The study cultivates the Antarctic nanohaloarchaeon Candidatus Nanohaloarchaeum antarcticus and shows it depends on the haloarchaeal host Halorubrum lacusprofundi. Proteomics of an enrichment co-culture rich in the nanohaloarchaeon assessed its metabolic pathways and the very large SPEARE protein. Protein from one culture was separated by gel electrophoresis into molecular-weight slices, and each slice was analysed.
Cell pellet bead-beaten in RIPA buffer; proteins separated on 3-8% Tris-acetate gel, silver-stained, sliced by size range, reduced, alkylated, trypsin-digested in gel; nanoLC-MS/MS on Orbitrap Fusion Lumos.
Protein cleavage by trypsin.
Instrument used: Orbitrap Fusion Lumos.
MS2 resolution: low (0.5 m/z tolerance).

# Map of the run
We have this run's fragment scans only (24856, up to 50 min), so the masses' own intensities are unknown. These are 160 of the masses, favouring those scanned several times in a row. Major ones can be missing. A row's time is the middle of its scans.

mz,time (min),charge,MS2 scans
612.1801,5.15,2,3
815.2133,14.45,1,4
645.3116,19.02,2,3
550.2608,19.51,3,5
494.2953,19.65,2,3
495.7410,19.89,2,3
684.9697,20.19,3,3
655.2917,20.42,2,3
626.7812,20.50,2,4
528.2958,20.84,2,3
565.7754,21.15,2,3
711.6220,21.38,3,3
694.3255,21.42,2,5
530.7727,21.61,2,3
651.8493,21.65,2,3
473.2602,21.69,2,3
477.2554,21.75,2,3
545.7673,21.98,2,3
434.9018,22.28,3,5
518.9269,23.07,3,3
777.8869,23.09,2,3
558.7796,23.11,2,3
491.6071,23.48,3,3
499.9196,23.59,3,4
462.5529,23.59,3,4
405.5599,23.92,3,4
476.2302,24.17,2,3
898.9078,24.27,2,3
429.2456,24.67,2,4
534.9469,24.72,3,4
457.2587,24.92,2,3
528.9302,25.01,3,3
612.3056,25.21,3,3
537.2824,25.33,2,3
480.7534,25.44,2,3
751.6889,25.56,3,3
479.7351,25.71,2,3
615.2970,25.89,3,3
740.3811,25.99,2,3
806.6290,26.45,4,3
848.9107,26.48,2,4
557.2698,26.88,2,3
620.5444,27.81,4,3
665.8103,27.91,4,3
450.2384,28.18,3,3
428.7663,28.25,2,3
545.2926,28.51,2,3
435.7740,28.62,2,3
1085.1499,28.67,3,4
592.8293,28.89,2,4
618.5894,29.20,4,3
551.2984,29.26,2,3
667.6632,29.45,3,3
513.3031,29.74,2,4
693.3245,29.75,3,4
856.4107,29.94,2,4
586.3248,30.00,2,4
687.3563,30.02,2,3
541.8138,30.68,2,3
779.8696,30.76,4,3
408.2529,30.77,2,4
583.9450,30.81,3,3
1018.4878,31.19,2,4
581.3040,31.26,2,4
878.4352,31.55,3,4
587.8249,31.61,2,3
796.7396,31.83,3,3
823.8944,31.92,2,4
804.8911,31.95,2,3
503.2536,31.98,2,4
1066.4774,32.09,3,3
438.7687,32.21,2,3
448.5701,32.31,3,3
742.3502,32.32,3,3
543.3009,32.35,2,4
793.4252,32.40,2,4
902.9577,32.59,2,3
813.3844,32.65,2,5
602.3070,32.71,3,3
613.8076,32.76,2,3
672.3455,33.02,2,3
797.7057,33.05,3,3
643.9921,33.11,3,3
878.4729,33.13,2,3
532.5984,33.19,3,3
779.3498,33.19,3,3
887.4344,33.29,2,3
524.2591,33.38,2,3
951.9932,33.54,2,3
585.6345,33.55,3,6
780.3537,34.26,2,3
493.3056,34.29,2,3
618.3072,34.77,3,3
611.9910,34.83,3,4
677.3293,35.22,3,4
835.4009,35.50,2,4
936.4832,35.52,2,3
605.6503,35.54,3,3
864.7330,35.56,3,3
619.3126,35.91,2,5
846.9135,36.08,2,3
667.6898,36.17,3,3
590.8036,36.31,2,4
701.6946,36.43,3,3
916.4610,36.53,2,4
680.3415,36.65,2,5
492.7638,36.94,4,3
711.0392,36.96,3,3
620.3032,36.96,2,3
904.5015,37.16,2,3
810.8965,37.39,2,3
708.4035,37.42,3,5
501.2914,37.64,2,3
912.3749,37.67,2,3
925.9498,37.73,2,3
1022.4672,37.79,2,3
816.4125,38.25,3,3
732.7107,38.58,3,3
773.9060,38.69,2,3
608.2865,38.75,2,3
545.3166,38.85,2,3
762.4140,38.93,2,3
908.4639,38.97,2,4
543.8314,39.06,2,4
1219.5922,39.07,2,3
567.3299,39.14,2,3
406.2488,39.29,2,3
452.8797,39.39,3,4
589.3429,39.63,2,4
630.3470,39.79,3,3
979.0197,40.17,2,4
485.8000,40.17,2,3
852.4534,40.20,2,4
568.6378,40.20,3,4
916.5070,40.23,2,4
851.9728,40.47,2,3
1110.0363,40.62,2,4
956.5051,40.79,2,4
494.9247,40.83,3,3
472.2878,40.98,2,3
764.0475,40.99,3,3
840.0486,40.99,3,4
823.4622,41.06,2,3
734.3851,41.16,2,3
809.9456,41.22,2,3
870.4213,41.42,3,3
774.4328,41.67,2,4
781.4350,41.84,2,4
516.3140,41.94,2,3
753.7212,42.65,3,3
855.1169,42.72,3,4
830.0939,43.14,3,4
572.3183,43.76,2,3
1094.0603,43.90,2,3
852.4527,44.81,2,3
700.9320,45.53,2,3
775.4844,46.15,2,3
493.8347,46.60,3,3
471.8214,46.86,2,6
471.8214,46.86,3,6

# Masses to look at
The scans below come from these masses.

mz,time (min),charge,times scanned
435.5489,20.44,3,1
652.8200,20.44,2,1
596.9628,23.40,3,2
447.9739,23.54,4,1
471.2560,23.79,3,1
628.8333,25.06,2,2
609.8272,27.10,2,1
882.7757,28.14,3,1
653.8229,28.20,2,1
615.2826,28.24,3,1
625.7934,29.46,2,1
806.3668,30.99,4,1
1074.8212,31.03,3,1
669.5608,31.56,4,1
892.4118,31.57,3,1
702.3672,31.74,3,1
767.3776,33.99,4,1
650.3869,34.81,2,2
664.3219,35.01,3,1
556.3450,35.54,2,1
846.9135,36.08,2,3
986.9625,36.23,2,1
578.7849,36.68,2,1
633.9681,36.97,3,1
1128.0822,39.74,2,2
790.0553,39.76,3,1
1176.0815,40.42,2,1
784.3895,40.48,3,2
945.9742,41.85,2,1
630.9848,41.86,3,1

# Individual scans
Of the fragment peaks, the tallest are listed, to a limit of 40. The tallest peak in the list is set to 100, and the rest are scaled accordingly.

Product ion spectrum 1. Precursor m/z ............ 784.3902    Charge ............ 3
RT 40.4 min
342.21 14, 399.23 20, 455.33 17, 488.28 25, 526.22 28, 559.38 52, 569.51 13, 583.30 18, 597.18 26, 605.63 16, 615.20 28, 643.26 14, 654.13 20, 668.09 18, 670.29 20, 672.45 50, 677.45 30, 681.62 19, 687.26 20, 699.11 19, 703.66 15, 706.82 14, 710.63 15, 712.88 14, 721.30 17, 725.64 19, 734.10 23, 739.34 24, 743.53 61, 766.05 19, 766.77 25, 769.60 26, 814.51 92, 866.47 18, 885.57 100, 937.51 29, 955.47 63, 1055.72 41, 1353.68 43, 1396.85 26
Best candidate: EPMDAAPATAPDEGLAAALAAEIR
Posterior probability: 90%
Ion assignments: 488.28: y4, 526.22: b5-H2O, 559.38: y5, 615.20: b6, 672.45: y6, 677.45: b14++, 699.11: y14++, 734.10: b15++, 743.53: y7, 769.60: b16++, 814.51: y8, 866.47: b9-H2O, 885.57: y9, 937.51: b10-H2O, 955.47: b10, 1055.72: y11, 1353.68: b14, 1396.85: y14

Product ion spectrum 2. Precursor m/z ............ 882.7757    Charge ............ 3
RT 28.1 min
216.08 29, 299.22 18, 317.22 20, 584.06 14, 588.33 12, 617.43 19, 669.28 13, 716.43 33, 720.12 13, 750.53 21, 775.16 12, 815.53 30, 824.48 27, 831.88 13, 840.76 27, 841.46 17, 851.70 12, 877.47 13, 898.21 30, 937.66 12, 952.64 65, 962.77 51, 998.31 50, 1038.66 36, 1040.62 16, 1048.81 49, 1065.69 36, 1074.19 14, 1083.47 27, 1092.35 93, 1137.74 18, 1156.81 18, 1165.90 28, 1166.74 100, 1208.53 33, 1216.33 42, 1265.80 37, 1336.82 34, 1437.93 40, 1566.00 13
Best candidate: SQTFSTAEDNQTAVTIHVVQGERK
Posterior probability: 99%
Ion assignments: 216.08: b2, 299.22: b3-H2O, 317.22: b3, 584.06: y10++, 617.43: y5, 669.28: y12++, 716.43: y6, 815.53: y7, 824.48: a8, 840.76: y15++, 898.21: y16++, 952.64: y8, 962.77: y17++, 998.31: y18++, 1048.81: y19++, 1065.69: y9, 1092.35: y20++, 1156.81: y21-H2O++, 1165.90: y21++, 1166.74: y10, 1216.33: y22++, 1265.80: y11, 1336.82: y12, 1437.93: y13, 1566.00: y14

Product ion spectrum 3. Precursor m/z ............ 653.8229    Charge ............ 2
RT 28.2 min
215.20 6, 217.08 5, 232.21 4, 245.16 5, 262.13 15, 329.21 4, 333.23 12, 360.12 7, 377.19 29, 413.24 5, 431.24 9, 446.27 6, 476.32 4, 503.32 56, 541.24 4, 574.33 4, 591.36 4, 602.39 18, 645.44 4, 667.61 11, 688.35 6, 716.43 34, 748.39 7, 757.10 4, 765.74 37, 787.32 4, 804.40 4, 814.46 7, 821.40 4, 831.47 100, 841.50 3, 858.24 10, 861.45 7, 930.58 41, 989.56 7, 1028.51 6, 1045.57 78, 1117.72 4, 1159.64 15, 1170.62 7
Best candidate: FNDVDNVGITGR
Posterior probability: 99%
Ion assignments: 215.20: y2-NH3, 232.21: y2, 245.16: b2-NH3, 262.13: b2, 333.23: y3, 360.12: b3-NH3, 377.19: b3, 446.27: y4, 476.32: b4, 503.32: y5, 574.33: b5-NH3, 591.36: b5, 602.39: y6, 688.35: b6-NH3, 716.43: y7, 787.32: b7-NH3, 804.40: b7, 814.46: y8-NH3, 831.47: y8, 861.45: b8, 930.58: y9, 1028.51: y10-NH3, 1045.57: y10, 1159.64: y11

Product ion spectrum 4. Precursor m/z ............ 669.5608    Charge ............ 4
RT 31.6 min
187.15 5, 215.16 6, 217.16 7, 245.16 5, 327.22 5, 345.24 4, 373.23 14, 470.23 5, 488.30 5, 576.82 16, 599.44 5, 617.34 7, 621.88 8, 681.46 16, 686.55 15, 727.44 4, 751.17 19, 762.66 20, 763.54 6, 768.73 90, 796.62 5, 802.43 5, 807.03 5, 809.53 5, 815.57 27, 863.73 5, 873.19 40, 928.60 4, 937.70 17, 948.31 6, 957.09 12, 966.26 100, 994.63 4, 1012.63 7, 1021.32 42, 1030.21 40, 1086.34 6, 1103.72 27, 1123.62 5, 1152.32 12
Best candidate: VDGTPFQGEDEEELRGGLEEHGFK
Posterior probability: 99%
Ion assignments: 215.16: b2, 345.24: a4, 373.23: b4, 470.23: b5, 488.30: y4, 621.88: y11++, 686.55: y12++, 727.44: b7-H2O, 751.17: y13++, 762.66: y20-H2O+++, 768.73: y20+++, 802.43: b8, 815.57: y14++, 873.19: y15++, 928.60: y16-H2O++, 937.70: y16++, 966.26: y17++, 1030.21: y18++ or b19++, 1103.72: y19++, 1152.32: y20++

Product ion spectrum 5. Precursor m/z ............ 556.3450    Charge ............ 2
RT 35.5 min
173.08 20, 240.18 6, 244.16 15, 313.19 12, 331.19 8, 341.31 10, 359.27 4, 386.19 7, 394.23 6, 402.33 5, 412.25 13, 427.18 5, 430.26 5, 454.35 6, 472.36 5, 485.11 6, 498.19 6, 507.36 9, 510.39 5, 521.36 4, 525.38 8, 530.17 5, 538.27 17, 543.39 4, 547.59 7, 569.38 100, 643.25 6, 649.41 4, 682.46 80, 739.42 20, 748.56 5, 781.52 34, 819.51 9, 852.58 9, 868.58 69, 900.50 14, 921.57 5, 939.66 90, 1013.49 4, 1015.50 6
Best candidate: TAASVLPILAR
Posterior probability: 99%
Ion assignments: 173.08: b2, 244.16: b3, 313.19: b4-H2O, 331.19: b4, 341.31: y3-H2O, 359.27: y3, 402.33: a5, 412.25: b5-H2O, 430.26: b5, 454.35: y4-H2O, 472.36: y4, 525.38: b6-H2O, 543.39: b6, 569.38: y5, 682.46: y6, 781.52: y7, 868.58: y8, 921.57: y9-H2O, 939.66: y9

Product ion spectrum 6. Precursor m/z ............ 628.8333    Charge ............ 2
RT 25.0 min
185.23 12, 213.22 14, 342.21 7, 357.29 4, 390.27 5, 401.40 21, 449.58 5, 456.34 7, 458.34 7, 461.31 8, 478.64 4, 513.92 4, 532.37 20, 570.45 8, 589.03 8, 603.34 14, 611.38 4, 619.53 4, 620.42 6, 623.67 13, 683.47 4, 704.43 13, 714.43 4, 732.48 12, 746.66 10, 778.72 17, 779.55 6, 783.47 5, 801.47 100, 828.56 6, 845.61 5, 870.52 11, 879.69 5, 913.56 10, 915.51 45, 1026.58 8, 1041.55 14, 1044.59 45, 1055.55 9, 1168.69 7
Best candidate: VLENPTAAASGAR
Posterior probability: 99%
Ion assignments: 185.23: a2, 213.22: b2, 342.21: b3, 390.27: y4, 401.40: y9++, 456.34: b4, 458.34: y10++, 461.31: y5, 513.92: y11-H2O++, 532.37: y6, 570.45: y12-H2O++, 603.34: y7, 704.43: y8, 783.47: y9-H2O, 801.47: y9, 915.51: y10, 1026.58: y11-H2O, 1044.59: y11

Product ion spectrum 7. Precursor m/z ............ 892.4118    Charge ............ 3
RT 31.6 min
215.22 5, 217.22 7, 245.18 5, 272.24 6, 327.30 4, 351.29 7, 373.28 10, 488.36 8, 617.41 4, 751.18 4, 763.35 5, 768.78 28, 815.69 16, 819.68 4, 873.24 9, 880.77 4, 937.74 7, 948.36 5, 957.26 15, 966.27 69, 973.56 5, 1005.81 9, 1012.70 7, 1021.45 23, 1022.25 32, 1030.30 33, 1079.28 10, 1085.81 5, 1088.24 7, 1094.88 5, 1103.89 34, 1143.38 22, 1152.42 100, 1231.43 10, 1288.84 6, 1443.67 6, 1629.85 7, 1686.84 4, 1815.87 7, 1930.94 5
Same neutral mass as scan 4, in a different charge state and at about the same time. The peaks in common include scan 4's y13++, y14++, y15++, y16++, y17++, y19++, y20++ and y20+++.
Best candidate: VDGTPFQGEDEEELRGGLEEHGFK
Posterior probability: 99%
Ion assignments: 215.22: b2, 272.24: b3, 351.29: y3, 373.28: b4, 488.36: y4, 751.18: y13++, 768.78: y20+++, 815.69: y14++, 873.24: y15++, 880.77: b16++, 937.74: y16++, 966.27: y17++, 973.56: y9, 1030.30: y18++ or b19++, 1085.81: b20-H2O++, 1103.89: y19++, 1143.38: y20-H2O++, 1152.42: y20++, 1231.43: y22++, 1288.84: y23++, 1629.85: y14, 1930.94: y17

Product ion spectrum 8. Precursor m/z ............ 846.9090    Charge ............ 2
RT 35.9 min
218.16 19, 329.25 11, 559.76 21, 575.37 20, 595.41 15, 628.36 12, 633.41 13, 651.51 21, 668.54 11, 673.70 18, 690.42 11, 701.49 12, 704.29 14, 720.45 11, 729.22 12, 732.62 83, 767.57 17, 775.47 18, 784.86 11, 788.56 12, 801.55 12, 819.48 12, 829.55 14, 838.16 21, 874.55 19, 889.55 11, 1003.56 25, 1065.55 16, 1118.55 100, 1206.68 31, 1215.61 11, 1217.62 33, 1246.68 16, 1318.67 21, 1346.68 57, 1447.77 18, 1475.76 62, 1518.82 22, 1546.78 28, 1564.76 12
Best candidate: GGDERIFVEDVEEAK
Posterior probability: 99%
Ion assignments: 218.16: y2, 329.25: y3-H2O, 575.37: y5, 628.36: b6, 690.42: y6, 732.62: y12++, 775.47: b7, 819.48: y7, 838.16: precursor-H2O++, 874.55: b8, 1003.56: b9, 1065.55: y9, 1118.55: b10, 1217.62: b11, 1318.67: a12, 1346.68: b12, 1447.77: a13, 1475.76: b13, 1546.78: b14

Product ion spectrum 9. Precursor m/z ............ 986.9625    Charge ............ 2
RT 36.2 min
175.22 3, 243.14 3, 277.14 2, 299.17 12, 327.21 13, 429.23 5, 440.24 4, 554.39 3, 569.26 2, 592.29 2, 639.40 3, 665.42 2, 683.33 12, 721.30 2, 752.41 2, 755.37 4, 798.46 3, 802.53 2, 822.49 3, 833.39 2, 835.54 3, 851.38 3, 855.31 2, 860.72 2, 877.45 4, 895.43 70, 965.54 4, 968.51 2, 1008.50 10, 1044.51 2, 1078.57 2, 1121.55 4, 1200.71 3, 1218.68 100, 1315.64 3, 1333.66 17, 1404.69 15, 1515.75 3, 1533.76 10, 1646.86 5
Best candidate: YYLEADPLIPDETYDR
Posterior probability: 99%
Ion assignments: 175.22: y1, 299.17: a2, 327.21: b2, 440.24: b3, 554.39: y4, 569.26: b4, 665.42: y5-H2O, 683.33: y5, 755.37: b6, 798.46: y6, 877.45: y7-H2O, 895.43: y7, 965.54: b8, 1008.50: y8, 1078.57: b9, 1121.55: y9, 1200.71: y10-H2O, 1218.68: y10, 1315.64: y11-H2O, 1333.66: y11, 1404.69: y12, 1515.75: y13-H2O, 1533.76: y13, 1646.86: y14

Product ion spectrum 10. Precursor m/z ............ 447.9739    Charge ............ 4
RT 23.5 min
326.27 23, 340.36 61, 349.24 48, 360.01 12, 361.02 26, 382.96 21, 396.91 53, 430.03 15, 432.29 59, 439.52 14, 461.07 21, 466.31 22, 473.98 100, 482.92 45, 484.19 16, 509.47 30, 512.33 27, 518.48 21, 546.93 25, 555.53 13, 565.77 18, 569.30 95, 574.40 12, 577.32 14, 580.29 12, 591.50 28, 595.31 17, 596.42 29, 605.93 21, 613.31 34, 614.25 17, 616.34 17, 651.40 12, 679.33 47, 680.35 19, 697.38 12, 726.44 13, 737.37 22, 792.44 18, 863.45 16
Best candidate: HRN[Deamidated]GNVIATAGQGYSSR
Posterior probability: 80%
Next best: HRNGN[Deamidated]VIATAGQGYSSR - 15%
Ion assignments (first sequence): 340.36: b6++, 349.24: y3, 396.91: b7++, 432.29: b8++, 466.31: b4, 473.98: b9-H2O++, 482.92: b9++, 509.47: b10-H2O++, 512.33: y4, 518.48: b10++, 546.93: b11++ or y11-H2O++, 569.30: y5, 580.29: b5, 651.40: a6, 679.33: b6, 697.38: y6, 737.37: y7-NH3, 792.44: b7, 863.45: b8

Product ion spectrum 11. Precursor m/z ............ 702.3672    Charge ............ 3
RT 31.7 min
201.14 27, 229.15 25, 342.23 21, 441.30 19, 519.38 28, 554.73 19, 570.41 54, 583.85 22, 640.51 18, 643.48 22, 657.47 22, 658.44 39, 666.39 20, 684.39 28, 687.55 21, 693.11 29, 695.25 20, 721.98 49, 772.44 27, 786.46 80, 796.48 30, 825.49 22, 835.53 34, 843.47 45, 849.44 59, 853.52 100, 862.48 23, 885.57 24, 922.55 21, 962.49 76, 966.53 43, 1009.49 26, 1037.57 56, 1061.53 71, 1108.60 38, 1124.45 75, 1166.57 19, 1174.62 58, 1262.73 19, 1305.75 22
Best candidate: SIIQTDNAPQAIGTYSQAVK
Posterior probability: 99%
Ion assignments: 201.14: b2, 229.15: y2-NH3, 519.38: y10++, 570.41: b11++, 658.44: b6, 772.44: b7, 796.48: y7, 825.49: b8-H2O, 835.53: y8-H2O, 843.47: b8, 853.52: y8, 922.55: b9-H2O, 966.53: y9, 1009.49: y19++, 1037.57: y10, 1262.73: y12

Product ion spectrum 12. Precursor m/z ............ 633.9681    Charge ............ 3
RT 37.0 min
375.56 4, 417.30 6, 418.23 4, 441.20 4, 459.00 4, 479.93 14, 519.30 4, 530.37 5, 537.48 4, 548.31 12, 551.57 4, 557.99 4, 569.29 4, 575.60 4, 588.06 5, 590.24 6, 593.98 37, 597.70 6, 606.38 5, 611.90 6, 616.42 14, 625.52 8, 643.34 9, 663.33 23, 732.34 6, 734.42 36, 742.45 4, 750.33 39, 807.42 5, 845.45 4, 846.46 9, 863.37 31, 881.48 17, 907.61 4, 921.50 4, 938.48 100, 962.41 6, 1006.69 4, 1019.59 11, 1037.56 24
Best candidate: GYKGDNDLVGFADMLER
Posterior probability: 99%
Ion assignments: 417.30: y3, 441.20: y7++, 519.30: y9++, 530.37: y4-H2O, 548.31: y4, 663.33: y5, 732.34: b7-H2O, 734.42: y6, 742.45: b14++, 750.33: b7, 845.45: b8-H2O, 863.37: b8 or b16++, 881.48: y7, 921.50: y8-NH3, 938.48: y8, 962.41: b9, 1019.59: b10, 1037.56: y9

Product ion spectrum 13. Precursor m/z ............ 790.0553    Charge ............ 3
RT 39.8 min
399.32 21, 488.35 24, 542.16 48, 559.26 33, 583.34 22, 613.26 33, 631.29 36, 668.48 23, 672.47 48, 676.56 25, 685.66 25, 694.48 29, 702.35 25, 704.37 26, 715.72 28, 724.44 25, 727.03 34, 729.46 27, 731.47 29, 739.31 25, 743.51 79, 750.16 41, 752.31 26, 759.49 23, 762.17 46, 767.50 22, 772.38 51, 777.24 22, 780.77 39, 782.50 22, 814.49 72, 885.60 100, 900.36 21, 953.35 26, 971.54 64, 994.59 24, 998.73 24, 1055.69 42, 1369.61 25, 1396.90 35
Best candidate: EPM[Oxidation]DAAPATAPDEGLAAALAAEIR as its M+1 isotope
Posterior probability: 90%
Ion assignments: 399.32: y3-H2O, 488.35: y4, 559.26: y5, 583.34: b12-H2O++, 613.26: b6-H2O, 631.29: b6, 672.47: y6, 676.56: b14-H2O++, 685.66: b14++, 743.51: y7, 777.24: b16++, 814.49: y8, 885.60: y9, 900.36: b9, 971.54: b10, 998.73: y10, 1055.69: y11, 1369.61: b14, 1396.90: y14

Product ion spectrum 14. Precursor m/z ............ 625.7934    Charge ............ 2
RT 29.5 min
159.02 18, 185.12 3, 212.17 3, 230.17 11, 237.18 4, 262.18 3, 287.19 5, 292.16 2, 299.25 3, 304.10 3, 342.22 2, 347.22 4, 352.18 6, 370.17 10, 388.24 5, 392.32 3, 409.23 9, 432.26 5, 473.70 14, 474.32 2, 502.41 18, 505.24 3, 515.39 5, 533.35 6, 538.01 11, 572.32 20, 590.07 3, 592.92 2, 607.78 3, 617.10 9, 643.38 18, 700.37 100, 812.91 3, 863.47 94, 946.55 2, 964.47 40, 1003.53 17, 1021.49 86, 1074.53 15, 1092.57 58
Best candidate: SAAGTYGAYFSR
Posterior probability: 99%
Ion assignments: 159.02: b2, 212.17: b3-H2O, 230.17: b3, 262.18: y2, 287.19: b4, 370.17: b5-H2O, 388.24: b5, 392.32: y3-NH3, 409.23: y3, 432.26: y7++, 473.70: y8-H2O++, 502.41: y9-H2O++, 533.35: b6-H2O, 538.01: y10-H2O++, 572.32: y4, 617.10: precursor-H2O++, 643.38: y5, 700.37: y6, 863.47: y7, 946.55: y8-H2O, 964.47: y8, 1003.53: y9-H2O, 1021.49: y9, 1074.53: y10-H2O, 1092.57: y10

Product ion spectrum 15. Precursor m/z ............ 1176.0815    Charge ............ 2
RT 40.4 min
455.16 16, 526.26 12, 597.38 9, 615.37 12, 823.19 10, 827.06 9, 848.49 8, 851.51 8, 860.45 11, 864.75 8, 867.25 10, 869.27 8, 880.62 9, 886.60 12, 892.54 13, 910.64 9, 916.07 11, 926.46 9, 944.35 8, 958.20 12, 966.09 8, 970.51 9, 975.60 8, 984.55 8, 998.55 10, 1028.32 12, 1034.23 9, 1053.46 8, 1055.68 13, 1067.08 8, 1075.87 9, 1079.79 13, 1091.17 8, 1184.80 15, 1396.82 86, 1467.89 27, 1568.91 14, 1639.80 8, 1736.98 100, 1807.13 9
Same neutral mass as scan 1, in a different charge state and at about the same time. Shared peaks include that scan's b6, y11 and y14.
Best candidate: EPMDAAPATAPDEGLAAALAAEIR
Posterior probability: 90%
Ion assignments: 455.16: b4-H2O, 526.26: b5-H2O, 597.38: b6-H2O, 615.37: b6, 869.27: y18++, 998.55: y10, 1055.68: y11, 1184.80: y12, 1396.82: y14, 1467.89: y15, 1568.91: y16, 1639.80: y17, 1736.98: y18

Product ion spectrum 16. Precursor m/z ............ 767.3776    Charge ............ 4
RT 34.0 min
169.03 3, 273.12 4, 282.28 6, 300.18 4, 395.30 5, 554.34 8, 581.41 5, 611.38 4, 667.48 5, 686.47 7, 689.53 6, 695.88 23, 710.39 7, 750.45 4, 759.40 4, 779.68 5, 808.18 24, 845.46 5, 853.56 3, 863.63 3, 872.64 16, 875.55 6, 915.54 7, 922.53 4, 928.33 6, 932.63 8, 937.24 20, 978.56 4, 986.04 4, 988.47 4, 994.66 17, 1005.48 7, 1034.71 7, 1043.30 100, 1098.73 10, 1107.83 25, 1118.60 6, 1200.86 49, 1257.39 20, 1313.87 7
Best candidate: SGQPAIIWEPDEEGGE[Methyl]NRVITYGELHR
Posterior probability: 45%
Next best: SGQPAIIWEPDEEGGENR[Methyl]VITYGELHR - 40%
Ion assignments (first sequence): 273.12: b3, 554.34: y4 or b6, 611.38: y5, 667.48: b7, 695.88: y18+++, 779.68: y13++, 808.18: y14++, 853.56: b8, 863.63: y15-H2O++, 872.64: y15++, 875.55: y7, 937.24: y16++, 988.47: y8, 994.66: y17++, 1043.30: y18++, 1098.73: y19-H2O++, 1107.83: y19++, 1200.86: y20++, 1257.39: y21++ or b23++, 1313.87: y22++

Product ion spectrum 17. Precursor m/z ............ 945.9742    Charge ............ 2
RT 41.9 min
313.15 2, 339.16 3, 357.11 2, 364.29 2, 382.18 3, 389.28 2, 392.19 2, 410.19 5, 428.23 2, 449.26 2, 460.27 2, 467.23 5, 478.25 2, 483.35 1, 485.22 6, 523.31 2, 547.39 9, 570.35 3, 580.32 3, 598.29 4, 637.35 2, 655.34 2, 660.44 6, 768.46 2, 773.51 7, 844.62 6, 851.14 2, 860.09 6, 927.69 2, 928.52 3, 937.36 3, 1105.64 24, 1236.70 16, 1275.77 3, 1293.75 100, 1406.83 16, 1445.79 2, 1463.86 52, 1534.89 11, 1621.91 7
Best candidate: DGPSAGIGMC[Carbamidomethyl]TALISALTR
Posterior probability: 99%
Ion assignments: 339.16: b4-H2O, 357.11: b4, 389.28: y3, 410.19: b5-H2O, 428.23: b5, 460.27: y4, 467.23: b6-H2O, 485.22: b6, 547.39: y5, 570.35: a7, 580.32: b7-H2O, 598.29: b7, 637.35: b8-H2O, 655.34: b8, 660.44: y6, 768.46: b9-H2O, 773.51: y7, 844.62: y8, 851.14: y17-H2O++, 860.09: y17++, 927.69: y9-H2O, 1105.64: y10, 1236.70: y11, 1275.77: y12-H2O, 1293.75: y12, 1406.83: y13, 1445.79: y14-H2O, 1463.86: y14, 1534.89: y15, 1621.91: y16

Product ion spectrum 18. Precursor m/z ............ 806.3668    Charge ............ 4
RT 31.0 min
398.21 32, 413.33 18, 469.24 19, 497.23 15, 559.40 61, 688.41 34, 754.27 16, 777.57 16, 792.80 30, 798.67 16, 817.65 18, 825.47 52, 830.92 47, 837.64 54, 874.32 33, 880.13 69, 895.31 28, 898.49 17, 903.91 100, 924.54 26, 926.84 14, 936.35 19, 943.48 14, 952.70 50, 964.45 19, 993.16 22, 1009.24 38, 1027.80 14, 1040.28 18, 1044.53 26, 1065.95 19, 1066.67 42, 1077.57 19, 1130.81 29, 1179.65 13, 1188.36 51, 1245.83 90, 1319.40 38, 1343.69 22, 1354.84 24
Best candidate: ENGDVAFDDENLDDYRTETVVHEPTVSR
Posterior probability: 99%
Ion assignments: 398.21: b4-H2O, 413.33: y7++, 497.23: b5-H2O, 559.40: y5, 688.41: y6, 754.27: y19+++, 792.80: y20+++, 825.47: y7, 830.92: y21+++, 837.64: y14++, 880.13: y22+++, 895.31: y15++, 903.91: y23+++, 924.54: y8, 943.48: y16-H2O++, 952.70: y16++, 1009.24: y17++, 1065.95: y18++, 1130.81: y19++, 1188.36: y20++, 1245.83: y21++, 1319.40: y22++, 1354.84: y23++ or y12

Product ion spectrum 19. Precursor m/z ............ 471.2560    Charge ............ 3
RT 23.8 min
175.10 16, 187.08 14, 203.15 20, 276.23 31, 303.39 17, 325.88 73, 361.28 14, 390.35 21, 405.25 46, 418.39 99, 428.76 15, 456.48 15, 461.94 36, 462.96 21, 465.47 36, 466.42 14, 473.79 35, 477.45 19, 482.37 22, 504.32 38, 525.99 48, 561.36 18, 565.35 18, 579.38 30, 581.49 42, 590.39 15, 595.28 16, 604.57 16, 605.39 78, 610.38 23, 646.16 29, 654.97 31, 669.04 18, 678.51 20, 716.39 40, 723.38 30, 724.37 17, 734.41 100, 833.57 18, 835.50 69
Best candidate: HKAEIVETVTER
Posterior probability: 99%
Ion assignments: 175.10: y1, 203.15: y3++, 303.39: y5++, 405.25: y3, 465.47: precursor-H2O+++, 473.79: y8++, 504.32: y4, 561.36: b5-H2O, 579.38: b5, 605.39: y5, 610.38: b11-H2O++, 678.51: b6, 734.41: y6, 833.57: y7

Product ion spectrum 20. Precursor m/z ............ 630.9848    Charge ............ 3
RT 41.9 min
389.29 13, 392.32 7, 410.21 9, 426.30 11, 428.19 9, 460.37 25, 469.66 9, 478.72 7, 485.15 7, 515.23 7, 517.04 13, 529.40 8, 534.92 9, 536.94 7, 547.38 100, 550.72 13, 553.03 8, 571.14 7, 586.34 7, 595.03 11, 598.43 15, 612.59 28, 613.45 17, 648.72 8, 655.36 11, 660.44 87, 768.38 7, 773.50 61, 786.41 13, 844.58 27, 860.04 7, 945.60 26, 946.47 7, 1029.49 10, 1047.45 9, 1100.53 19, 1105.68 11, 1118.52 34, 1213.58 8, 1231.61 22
Same neutral mass as scan 17, in a different charge state and at about the same time. Recurring here: scan 17's y3, y4, y5, y6, y7, y8, y10 and y17++.
Best candidate: DGPSAGIGMC[Carbamidomethyl]TALISALTR
Posterior probability: 99%
Ion assignments: 389.29: y3, 410.21: b5-H2O, 428.19: b5, 460.37: y4, 485.15: b6, 515.23: b11-H2O++, 529.40: y5-H2O, 547.38: y5, 550.72: b12-H2O++, 598.43: b7, 655.36: b8, 660.44: y6, 773.50: y7, 786.41: b9, 844.58: y8, 860.04: y17++, 945.60: y9, 946.47: b10, 1029.49: b11-H2O, 1047.45: b11, 1100.53: b12-H2O, 1105.68: y10, 1118.52: b12, 1213.58: b13-H2O, 1231.61: b13

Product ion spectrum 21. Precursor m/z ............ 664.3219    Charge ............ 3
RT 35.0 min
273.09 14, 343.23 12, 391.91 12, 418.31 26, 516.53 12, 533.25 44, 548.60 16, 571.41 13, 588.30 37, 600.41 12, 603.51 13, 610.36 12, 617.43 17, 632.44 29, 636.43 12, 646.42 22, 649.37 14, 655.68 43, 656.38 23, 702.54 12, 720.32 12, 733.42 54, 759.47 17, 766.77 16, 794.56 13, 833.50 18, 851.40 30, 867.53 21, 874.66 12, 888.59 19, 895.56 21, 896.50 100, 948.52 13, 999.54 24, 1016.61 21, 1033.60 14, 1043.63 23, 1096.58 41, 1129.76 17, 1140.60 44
Best candidate: SANISYTNPFYTVDGVSR
Posterior probability: 99%
Ion assignments: 273.09: b3, 343.23: y3-H2O, 418.31: y4, 533.25: y5, 548.60: b10++, 632.44: y6, 636.43: b6, 720.32: b7-NH3, 733.42: y7, 794.56: y14-H2O++, 833.50: b8-H2O, 851.40: b8, 896.50: y8, 948.52: b9, 1043.63: y9, 1140.60: y10

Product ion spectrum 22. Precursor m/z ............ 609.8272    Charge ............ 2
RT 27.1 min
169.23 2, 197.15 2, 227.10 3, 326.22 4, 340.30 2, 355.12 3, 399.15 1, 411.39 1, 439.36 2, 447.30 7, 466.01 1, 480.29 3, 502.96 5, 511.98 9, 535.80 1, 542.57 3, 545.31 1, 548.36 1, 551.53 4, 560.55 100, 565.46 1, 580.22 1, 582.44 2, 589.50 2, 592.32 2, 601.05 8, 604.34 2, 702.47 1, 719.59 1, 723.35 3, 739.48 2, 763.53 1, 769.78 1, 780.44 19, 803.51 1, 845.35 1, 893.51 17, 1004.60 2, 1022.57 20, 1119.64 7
Best candidate: VPELGDKFASR
Posterior probability: 99%
Ion assignments: 169.23: a2, 197.15: b2, 326.22: b3, 447.30: y8++, 480.29: y4, 502.96: y9-H2O++, 511.98: y9++, 551.53: y10-H2O++, 560.55: y10++, 601.05: precursor-H2O++, 723.35: y6, 739.48: b7, 780.44: y7, 893.51: y8, 1022.57: y9, 1119.64: y10

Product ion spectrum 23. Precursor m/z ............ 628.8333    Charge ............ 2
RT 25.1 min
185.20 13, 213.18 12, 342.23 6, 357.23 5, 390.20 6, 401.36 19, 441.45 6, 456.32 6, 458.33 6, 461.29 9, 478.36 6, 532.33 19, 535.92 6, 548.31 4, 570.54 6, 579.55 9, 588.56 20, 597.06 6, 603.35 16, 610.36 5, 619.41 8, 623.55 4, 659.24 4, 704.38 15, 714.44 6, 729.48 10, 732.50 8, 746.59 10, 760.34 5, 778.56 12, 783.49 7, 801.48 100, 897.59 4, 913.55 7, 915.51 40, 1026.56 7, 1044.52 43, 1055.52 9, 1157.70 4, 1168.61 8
The same precursor as scan 6 and at about the same time. Shared peaks include scan 6's y6, y7, y8, y9, y9++, y10, y10++ and y11.
Best candidate: VLENPTAAASGAR
Posterior probability: 99%
Ion assignments: 185.20: a2, 213.18: b2, 342.23: b3, 390.20: y4, 401.36: y9++, 456.32: b4, 458.33: y10++, 461.29: y5, 532.33: y6, 579.55: y12++, 603.35: y7, 704.38: y8, 778.56: b8-H2O, 783.49: y9-H2O, 801.48: y9, 897.59: y10-H2O, 915.51: y10, 1026.56: y11-H2O, 1044.52: y11, 1157.70: y12

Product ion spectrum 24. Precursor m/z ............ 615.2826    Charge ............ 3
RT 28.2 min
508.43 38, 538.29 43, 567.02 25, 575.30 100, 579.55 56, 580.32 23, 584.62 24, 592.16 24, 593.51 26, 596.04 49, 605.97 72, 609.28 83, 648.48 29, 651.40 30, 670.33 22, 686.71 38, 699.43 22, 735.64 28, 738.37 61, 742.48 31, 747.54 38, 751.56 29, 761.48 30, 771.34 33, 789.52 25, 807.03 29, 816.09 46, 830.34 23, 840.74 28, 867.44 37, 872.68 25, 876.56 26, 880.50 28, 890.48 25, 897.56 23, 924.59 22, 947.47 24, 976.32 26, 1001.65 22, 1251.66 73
Best candidate: YWNKPDATEEAFSER as its M+1 isotope
Posterior probability: 99%
Ion assignments: 538.29: y4, 575.30: b4-NH3, 609.28: y5, 738.37: y6, 747.54: y13++, 761.48: b13-H2O++, 840.74: y14++, 867.44: y7, 976.32: b8, 1251.66: y11

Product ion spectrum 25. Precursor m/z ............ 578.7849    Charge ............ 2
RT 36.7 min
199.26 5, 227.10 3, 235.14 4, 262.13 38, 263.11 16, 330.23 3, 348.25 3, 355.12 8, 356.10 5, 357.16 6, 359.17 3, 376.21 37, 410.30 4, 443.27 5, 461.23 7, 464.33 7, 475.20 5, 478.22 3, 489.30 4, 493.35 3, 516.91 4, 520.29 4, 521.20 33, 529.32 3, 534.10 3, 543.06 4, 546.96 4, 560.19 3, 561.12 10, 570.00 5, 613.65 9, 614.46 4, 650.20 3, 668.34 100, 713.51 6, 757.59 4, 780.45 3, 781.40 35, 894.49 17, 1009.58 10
Best candidate: DFIYEQVSR
Posterior probability: 99%
Ion assignments: 235.14: a2, 262.13: y2, 263.11: b2, 348.25: a3, 359.17: b3-NH3, 376.21: b3, 489.30: y4, 521.20: y8++ or b4-H2O, 570.00: precursor-H2O++, 650.20: b5-H2O, 668.34: b5, 781.40: y6, 894.49: y7

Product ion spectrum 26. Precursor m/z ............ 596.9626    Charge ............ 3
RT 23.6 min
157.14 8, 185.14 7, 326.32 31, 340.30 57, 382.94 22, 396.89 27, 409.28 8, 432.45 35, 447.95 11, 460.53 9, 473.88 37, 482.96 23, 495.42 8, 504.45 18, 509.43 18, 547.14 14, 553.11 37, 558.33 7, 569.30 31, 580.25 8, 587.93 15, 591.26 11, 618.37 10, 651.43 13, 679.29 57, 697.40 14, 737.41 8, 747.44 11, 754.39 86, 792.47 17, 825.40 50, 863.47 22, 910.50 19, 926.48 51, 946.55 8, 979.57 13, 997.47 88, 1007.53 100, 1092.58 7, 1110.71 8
Best candidate: HRN[Deamidated]GNVIATAGQGYSSR
Posterior probability: 90%
Next best: HRNGN[Deamidated]VIATAGQGYSSR - 5%
Ion assignments (first sequence): 157.14: y1-H2O, 340.30: b6++, 396.89: b7++, 409.28: b3, 432.45: b8++, 473.88: b9-H2O++, 482.96: b9++, 509.43: b10-H2O++, 547.14: b11++ or y11-H2O++, 569.30: y5, 580.25: b5, 591.26: precursor-H2O+++, 651.43: a6, 679.29: b6, 697.40: y6, 737.41: y7-NH3, 754.39: y7, 792.47: b7, 825.40: y8, 863.47: b8, 926.48: y9, 946.55: b9-H2O, 997.47: y10, 1092.58: b11, 1110.71: y11

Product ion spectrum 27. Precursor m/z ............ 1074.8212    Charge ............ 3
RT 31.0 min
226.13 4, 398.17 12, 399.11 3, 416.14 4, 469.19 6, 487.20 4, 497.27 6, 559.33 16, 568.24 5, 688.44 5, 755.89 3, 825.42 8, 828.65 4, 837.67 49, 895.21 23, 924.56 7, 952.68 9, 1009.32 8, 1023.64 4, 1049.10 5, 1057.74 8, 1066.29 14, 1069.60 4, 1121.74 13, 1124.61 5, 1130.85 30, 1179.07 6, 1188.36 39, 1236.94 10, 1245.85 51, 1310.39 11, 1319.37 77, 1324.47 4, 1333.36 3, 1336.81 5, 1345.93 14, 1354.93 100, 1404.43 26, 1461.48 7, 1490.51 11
Same neutral mass as scan 18, in a different charge state and at about the same time. Recurring here: scan 18's y14++, y15++, y16++, y17++, y18++, y19++, y20++ and y21++.
Best candidate: ENGDVAFDDENLDDYRTETVVHEPTVSR
Posterior probability: 99%
Ion assignments: 226.13: b2-H2O, 398.17: b4-H2O, 416.14: b4, 487.20: a5, 497.27: b5-H2O, 559.33: y5, 568.24: b6-H2O, 688.44: y6, 755.89: y13++, 825.42: y7, 828.65: y14-H2O++, 837.67: y14++, 895.21: y15++, 924.56: y8, 952.68: y16++, 1009.32: y17++, 1023.64: y9, 1066.29: y18++, 1121.74: y19-H2O++, 1124.61: y10, 1130.85: y19++, 1179.07: y20-H2O++, 1188.36: y20++, 1236.94: y21-H2O++ or y21-NH3++, 1245.85: y21++, 1310.39: y22-H2O++, 1319.37: y22++ or b12, 1336.81: y12-H2O, 1345.93: y23-H2O++, 1354.93: y23++ or y12, 1404.43: y24++, 1490.51: y26++

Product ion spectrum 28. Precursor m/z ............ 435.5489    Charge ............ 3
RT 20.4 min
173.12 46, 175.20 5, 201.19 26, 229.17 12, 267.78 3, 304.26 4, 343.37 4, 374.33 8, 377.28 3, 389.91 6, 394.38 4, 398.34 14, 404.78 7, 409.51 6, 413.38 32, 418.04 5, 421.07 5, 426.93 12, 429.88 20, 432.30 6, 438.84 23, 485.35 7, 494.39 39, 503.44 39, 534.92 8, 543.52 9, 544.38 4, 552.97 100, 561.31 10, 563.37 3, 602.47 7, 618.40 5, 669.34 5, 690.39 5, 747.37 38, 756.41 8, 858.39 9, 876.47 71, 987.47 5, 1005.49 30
Best candidate: TVVEEGEEKER
Posterior probability: 99%
Ion assignments: 173.12: a2, 175.20: y1, 201.19: b2, 304.26: y2, 374.33: y6++, 432.30: y3, 438.84: y7++, 494.39: y8-H2O++, 503.44: y8++, 552.97: y9++, 561.31: y4, 602.47: y10++, 690.39: y5, 747.37: y6, 858.39: y7-H2O, 876.47: y7, 987.47: y8-H2O, 1005.49: y8

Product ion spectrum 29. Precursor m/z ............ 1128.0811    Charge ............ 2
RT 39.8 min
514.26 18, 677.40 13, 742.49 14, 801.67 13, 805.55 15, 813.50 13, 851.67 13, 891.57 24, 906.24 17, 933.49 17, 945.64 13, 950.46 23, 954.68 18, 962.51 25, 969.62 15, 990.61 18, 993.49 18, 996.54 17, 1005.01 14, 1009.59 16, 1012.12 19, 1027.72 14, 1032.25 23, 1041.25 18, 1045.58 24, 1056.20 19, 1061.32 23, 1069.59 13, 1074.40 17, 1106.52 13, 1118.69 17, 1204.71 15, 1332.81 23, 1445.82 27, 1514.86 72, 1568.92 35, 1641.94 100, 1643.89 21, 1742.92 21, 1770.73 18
Best candidate: GAPSTAEPVLQELAVDYELPR
Posterior probability: 90%
Ion assignments: 514.26: y4, 677.40: y5, 891.57: y7, 945.64: y8-NH3, 962.51: y8, 1204.71: y10, 1332.81: y11, 1445.82: y12, 1641.94: y14, 1770.73: y15

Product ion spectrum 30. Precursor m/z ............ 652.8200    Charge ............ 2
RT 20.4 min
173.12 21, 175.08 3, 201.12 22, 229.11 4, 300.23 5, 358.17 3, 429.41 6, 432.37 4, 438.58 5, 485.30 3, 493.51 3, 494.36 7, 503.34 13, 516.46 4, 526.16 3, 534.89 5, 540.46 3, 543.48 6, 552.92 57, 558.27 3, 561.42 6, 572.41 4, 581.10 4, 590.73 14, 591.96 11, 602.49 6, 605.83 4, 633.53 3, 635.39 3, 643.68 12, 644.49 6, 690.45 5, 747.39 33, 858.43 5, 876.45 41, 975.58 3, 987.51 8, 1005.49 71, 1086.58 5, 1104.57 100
Same neutral mass as scan 28, in a different charge state and at about the same time. Shared peaks include that scan's y4, y5, y6, y7, y8, y8++, y9++ and y10++.
Best candidate: TVVEEGEEKER
Posterior probability: 99%
Ion assignments: 173.12: a2, 175.08: y1, 201.12: b2, 300.23: b3, 429.41: b4, 432.37: y3, 503.34: y8++, 552.92: y9++, 558.27: b5, 561.42: y4, 602.49: y10++, 643.68: precursor-H2O++, 690.45: y5, 747.39: y6, 858.43: y7-H2O, 876.45: y7, 987.51: y8-H2O, 1005.49: y8, 1086.58: y9-H2O, 1104.57: y9

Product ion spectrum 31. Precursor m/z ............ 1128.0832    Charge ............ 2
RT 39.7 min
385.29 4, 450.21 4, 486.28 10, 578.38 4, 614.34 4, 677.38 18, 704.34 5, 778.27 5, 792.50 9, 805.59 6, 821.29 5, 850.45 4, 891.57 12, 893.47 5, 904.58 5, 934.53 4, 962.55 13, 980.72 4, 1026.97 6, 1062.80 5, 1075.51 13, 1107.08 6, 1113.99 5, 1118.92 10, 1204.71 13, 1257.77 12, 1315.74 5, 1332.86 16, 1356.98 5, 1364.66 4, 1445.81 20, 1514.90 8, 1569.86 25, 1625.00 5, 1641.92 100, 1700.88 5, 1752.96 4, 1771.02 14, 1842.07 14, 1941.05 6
Same precursor as scan 29 and at about the same time. The peaks in common include scan 29's y5, y7, y8, y10, y11, y12, y14 and y15.
Best candidate: GAPSTAEPVLQELAVDYELPR
Posterior probability: 99%
Ion assignments: 385.29: y3, 614.34: b7, 677.38: y5, 792.50: y6 or b9-H2O, 891.57: y7, 962.55: y8, 1075.51: y9, 1118.92: precursor-H2O++, 1204.71: y10, 1315.74: y11-NH3, 1332.86: y11, 1364.66: b14, 1445.81: y12, 1625.00: y14-NH3, 1641.92: y14, 1752.96: y15-H2O, 1771.02: y15, 1842.07: y16

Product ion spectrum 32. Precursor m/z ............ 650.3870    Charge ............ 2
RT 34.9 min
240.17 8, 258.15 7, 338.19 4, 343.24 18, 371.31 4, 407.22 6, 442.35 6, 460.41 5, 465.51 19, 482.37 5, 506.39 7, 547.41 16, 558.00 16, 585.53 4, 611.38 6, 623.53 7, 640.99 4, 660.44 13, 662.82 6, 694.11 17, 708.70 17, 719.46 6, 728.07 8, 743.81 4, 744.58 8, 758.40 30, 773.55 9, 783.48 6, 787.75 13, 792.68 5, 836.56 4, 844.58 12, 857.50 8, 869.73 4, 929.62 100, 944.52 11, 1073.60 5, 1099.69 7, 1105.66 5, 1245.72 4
Best candidate: LSGIPLNYPVVK
Posterior probability: 80%
Ion assignments: 240.17: b3-H2O, 258.15: b3, 343.24: a4, 371.31: b4, 442.35: y4, 465.51: y8++, 719.46: y6, 929.62: y8, 1099.69: y10

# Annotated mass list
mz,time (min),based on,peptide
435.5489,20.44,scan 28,TVVEEGEEKER
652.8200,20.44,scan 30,TVVEEGEEKER
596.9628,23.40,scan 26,HRN[Deamidated]GNVIATAGQGYSSR (site uncertain)
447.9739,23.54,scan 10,HRN[Deamidated]GNVIATAGQGYSSR (site uncertain)
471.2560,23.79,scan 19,HKAEIVETVTER
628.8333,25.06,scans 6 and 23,VLENPTAAASGAR
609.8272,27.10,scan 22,VPELGDKFASR
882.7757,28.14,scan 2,SQTFSTAEDNQTAVTIHVVQGERK
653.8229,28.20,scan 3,FNDVDNVGITGR
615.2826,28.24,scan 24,YWNKPDATEEAFSER as its M+1 isotope
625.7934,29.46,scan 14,SAAGTYGAYFSR
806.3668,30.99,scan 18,ENGDVAFDDENLDDYRTETVVHEPTVSR
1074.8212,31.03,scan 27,ENGDVAFDDENLDDYRTETVVHEPTVSR
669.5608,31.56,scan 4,VDGTPFQGEDEEELRGGLEEHGFK
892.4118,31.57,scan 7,VDGTPFQGEDEEELRGGLEEHGFK
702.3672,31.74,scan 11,SIIQTDNAPQAIGTYSQAVK
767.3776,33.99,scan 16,SGQPAIIWEPDEEGGE[Methyl]NRVITYGELHR (site uncertain)
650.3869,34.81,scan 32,LSGIPLNYPVVK (uncertain)
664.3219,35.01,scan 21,SANISYTNPFYTVDGVSR
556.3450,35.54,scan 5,TAASVLPILAR
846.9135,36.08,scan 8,GGDERIFVEDVEEAK
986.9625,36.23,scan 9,YYLEADPLIPDETYDR
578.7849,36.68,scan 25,DFIYEQVSR
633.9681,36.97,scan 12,GYKGDNDLVGFADMLER
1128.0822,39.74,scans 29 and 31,GAPSTAEPVLQELAVDYELPR
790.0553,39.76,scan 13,EPM[Oxidation]DAAPATAPDEGLAAALAAEIR as its M+1 isotope
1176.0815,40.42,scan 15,EPMDAAPATAPDEGLAAALAAEIR
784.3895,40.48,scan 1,EPMDAAPATAPDEGLAAALAAEIR
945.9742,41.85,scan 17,DGPSAGIGMC[Carbamidomethyl]TALISALTR
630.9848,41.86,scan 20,DGPSAGIGMC[Carbamidomethyl]TALISALTR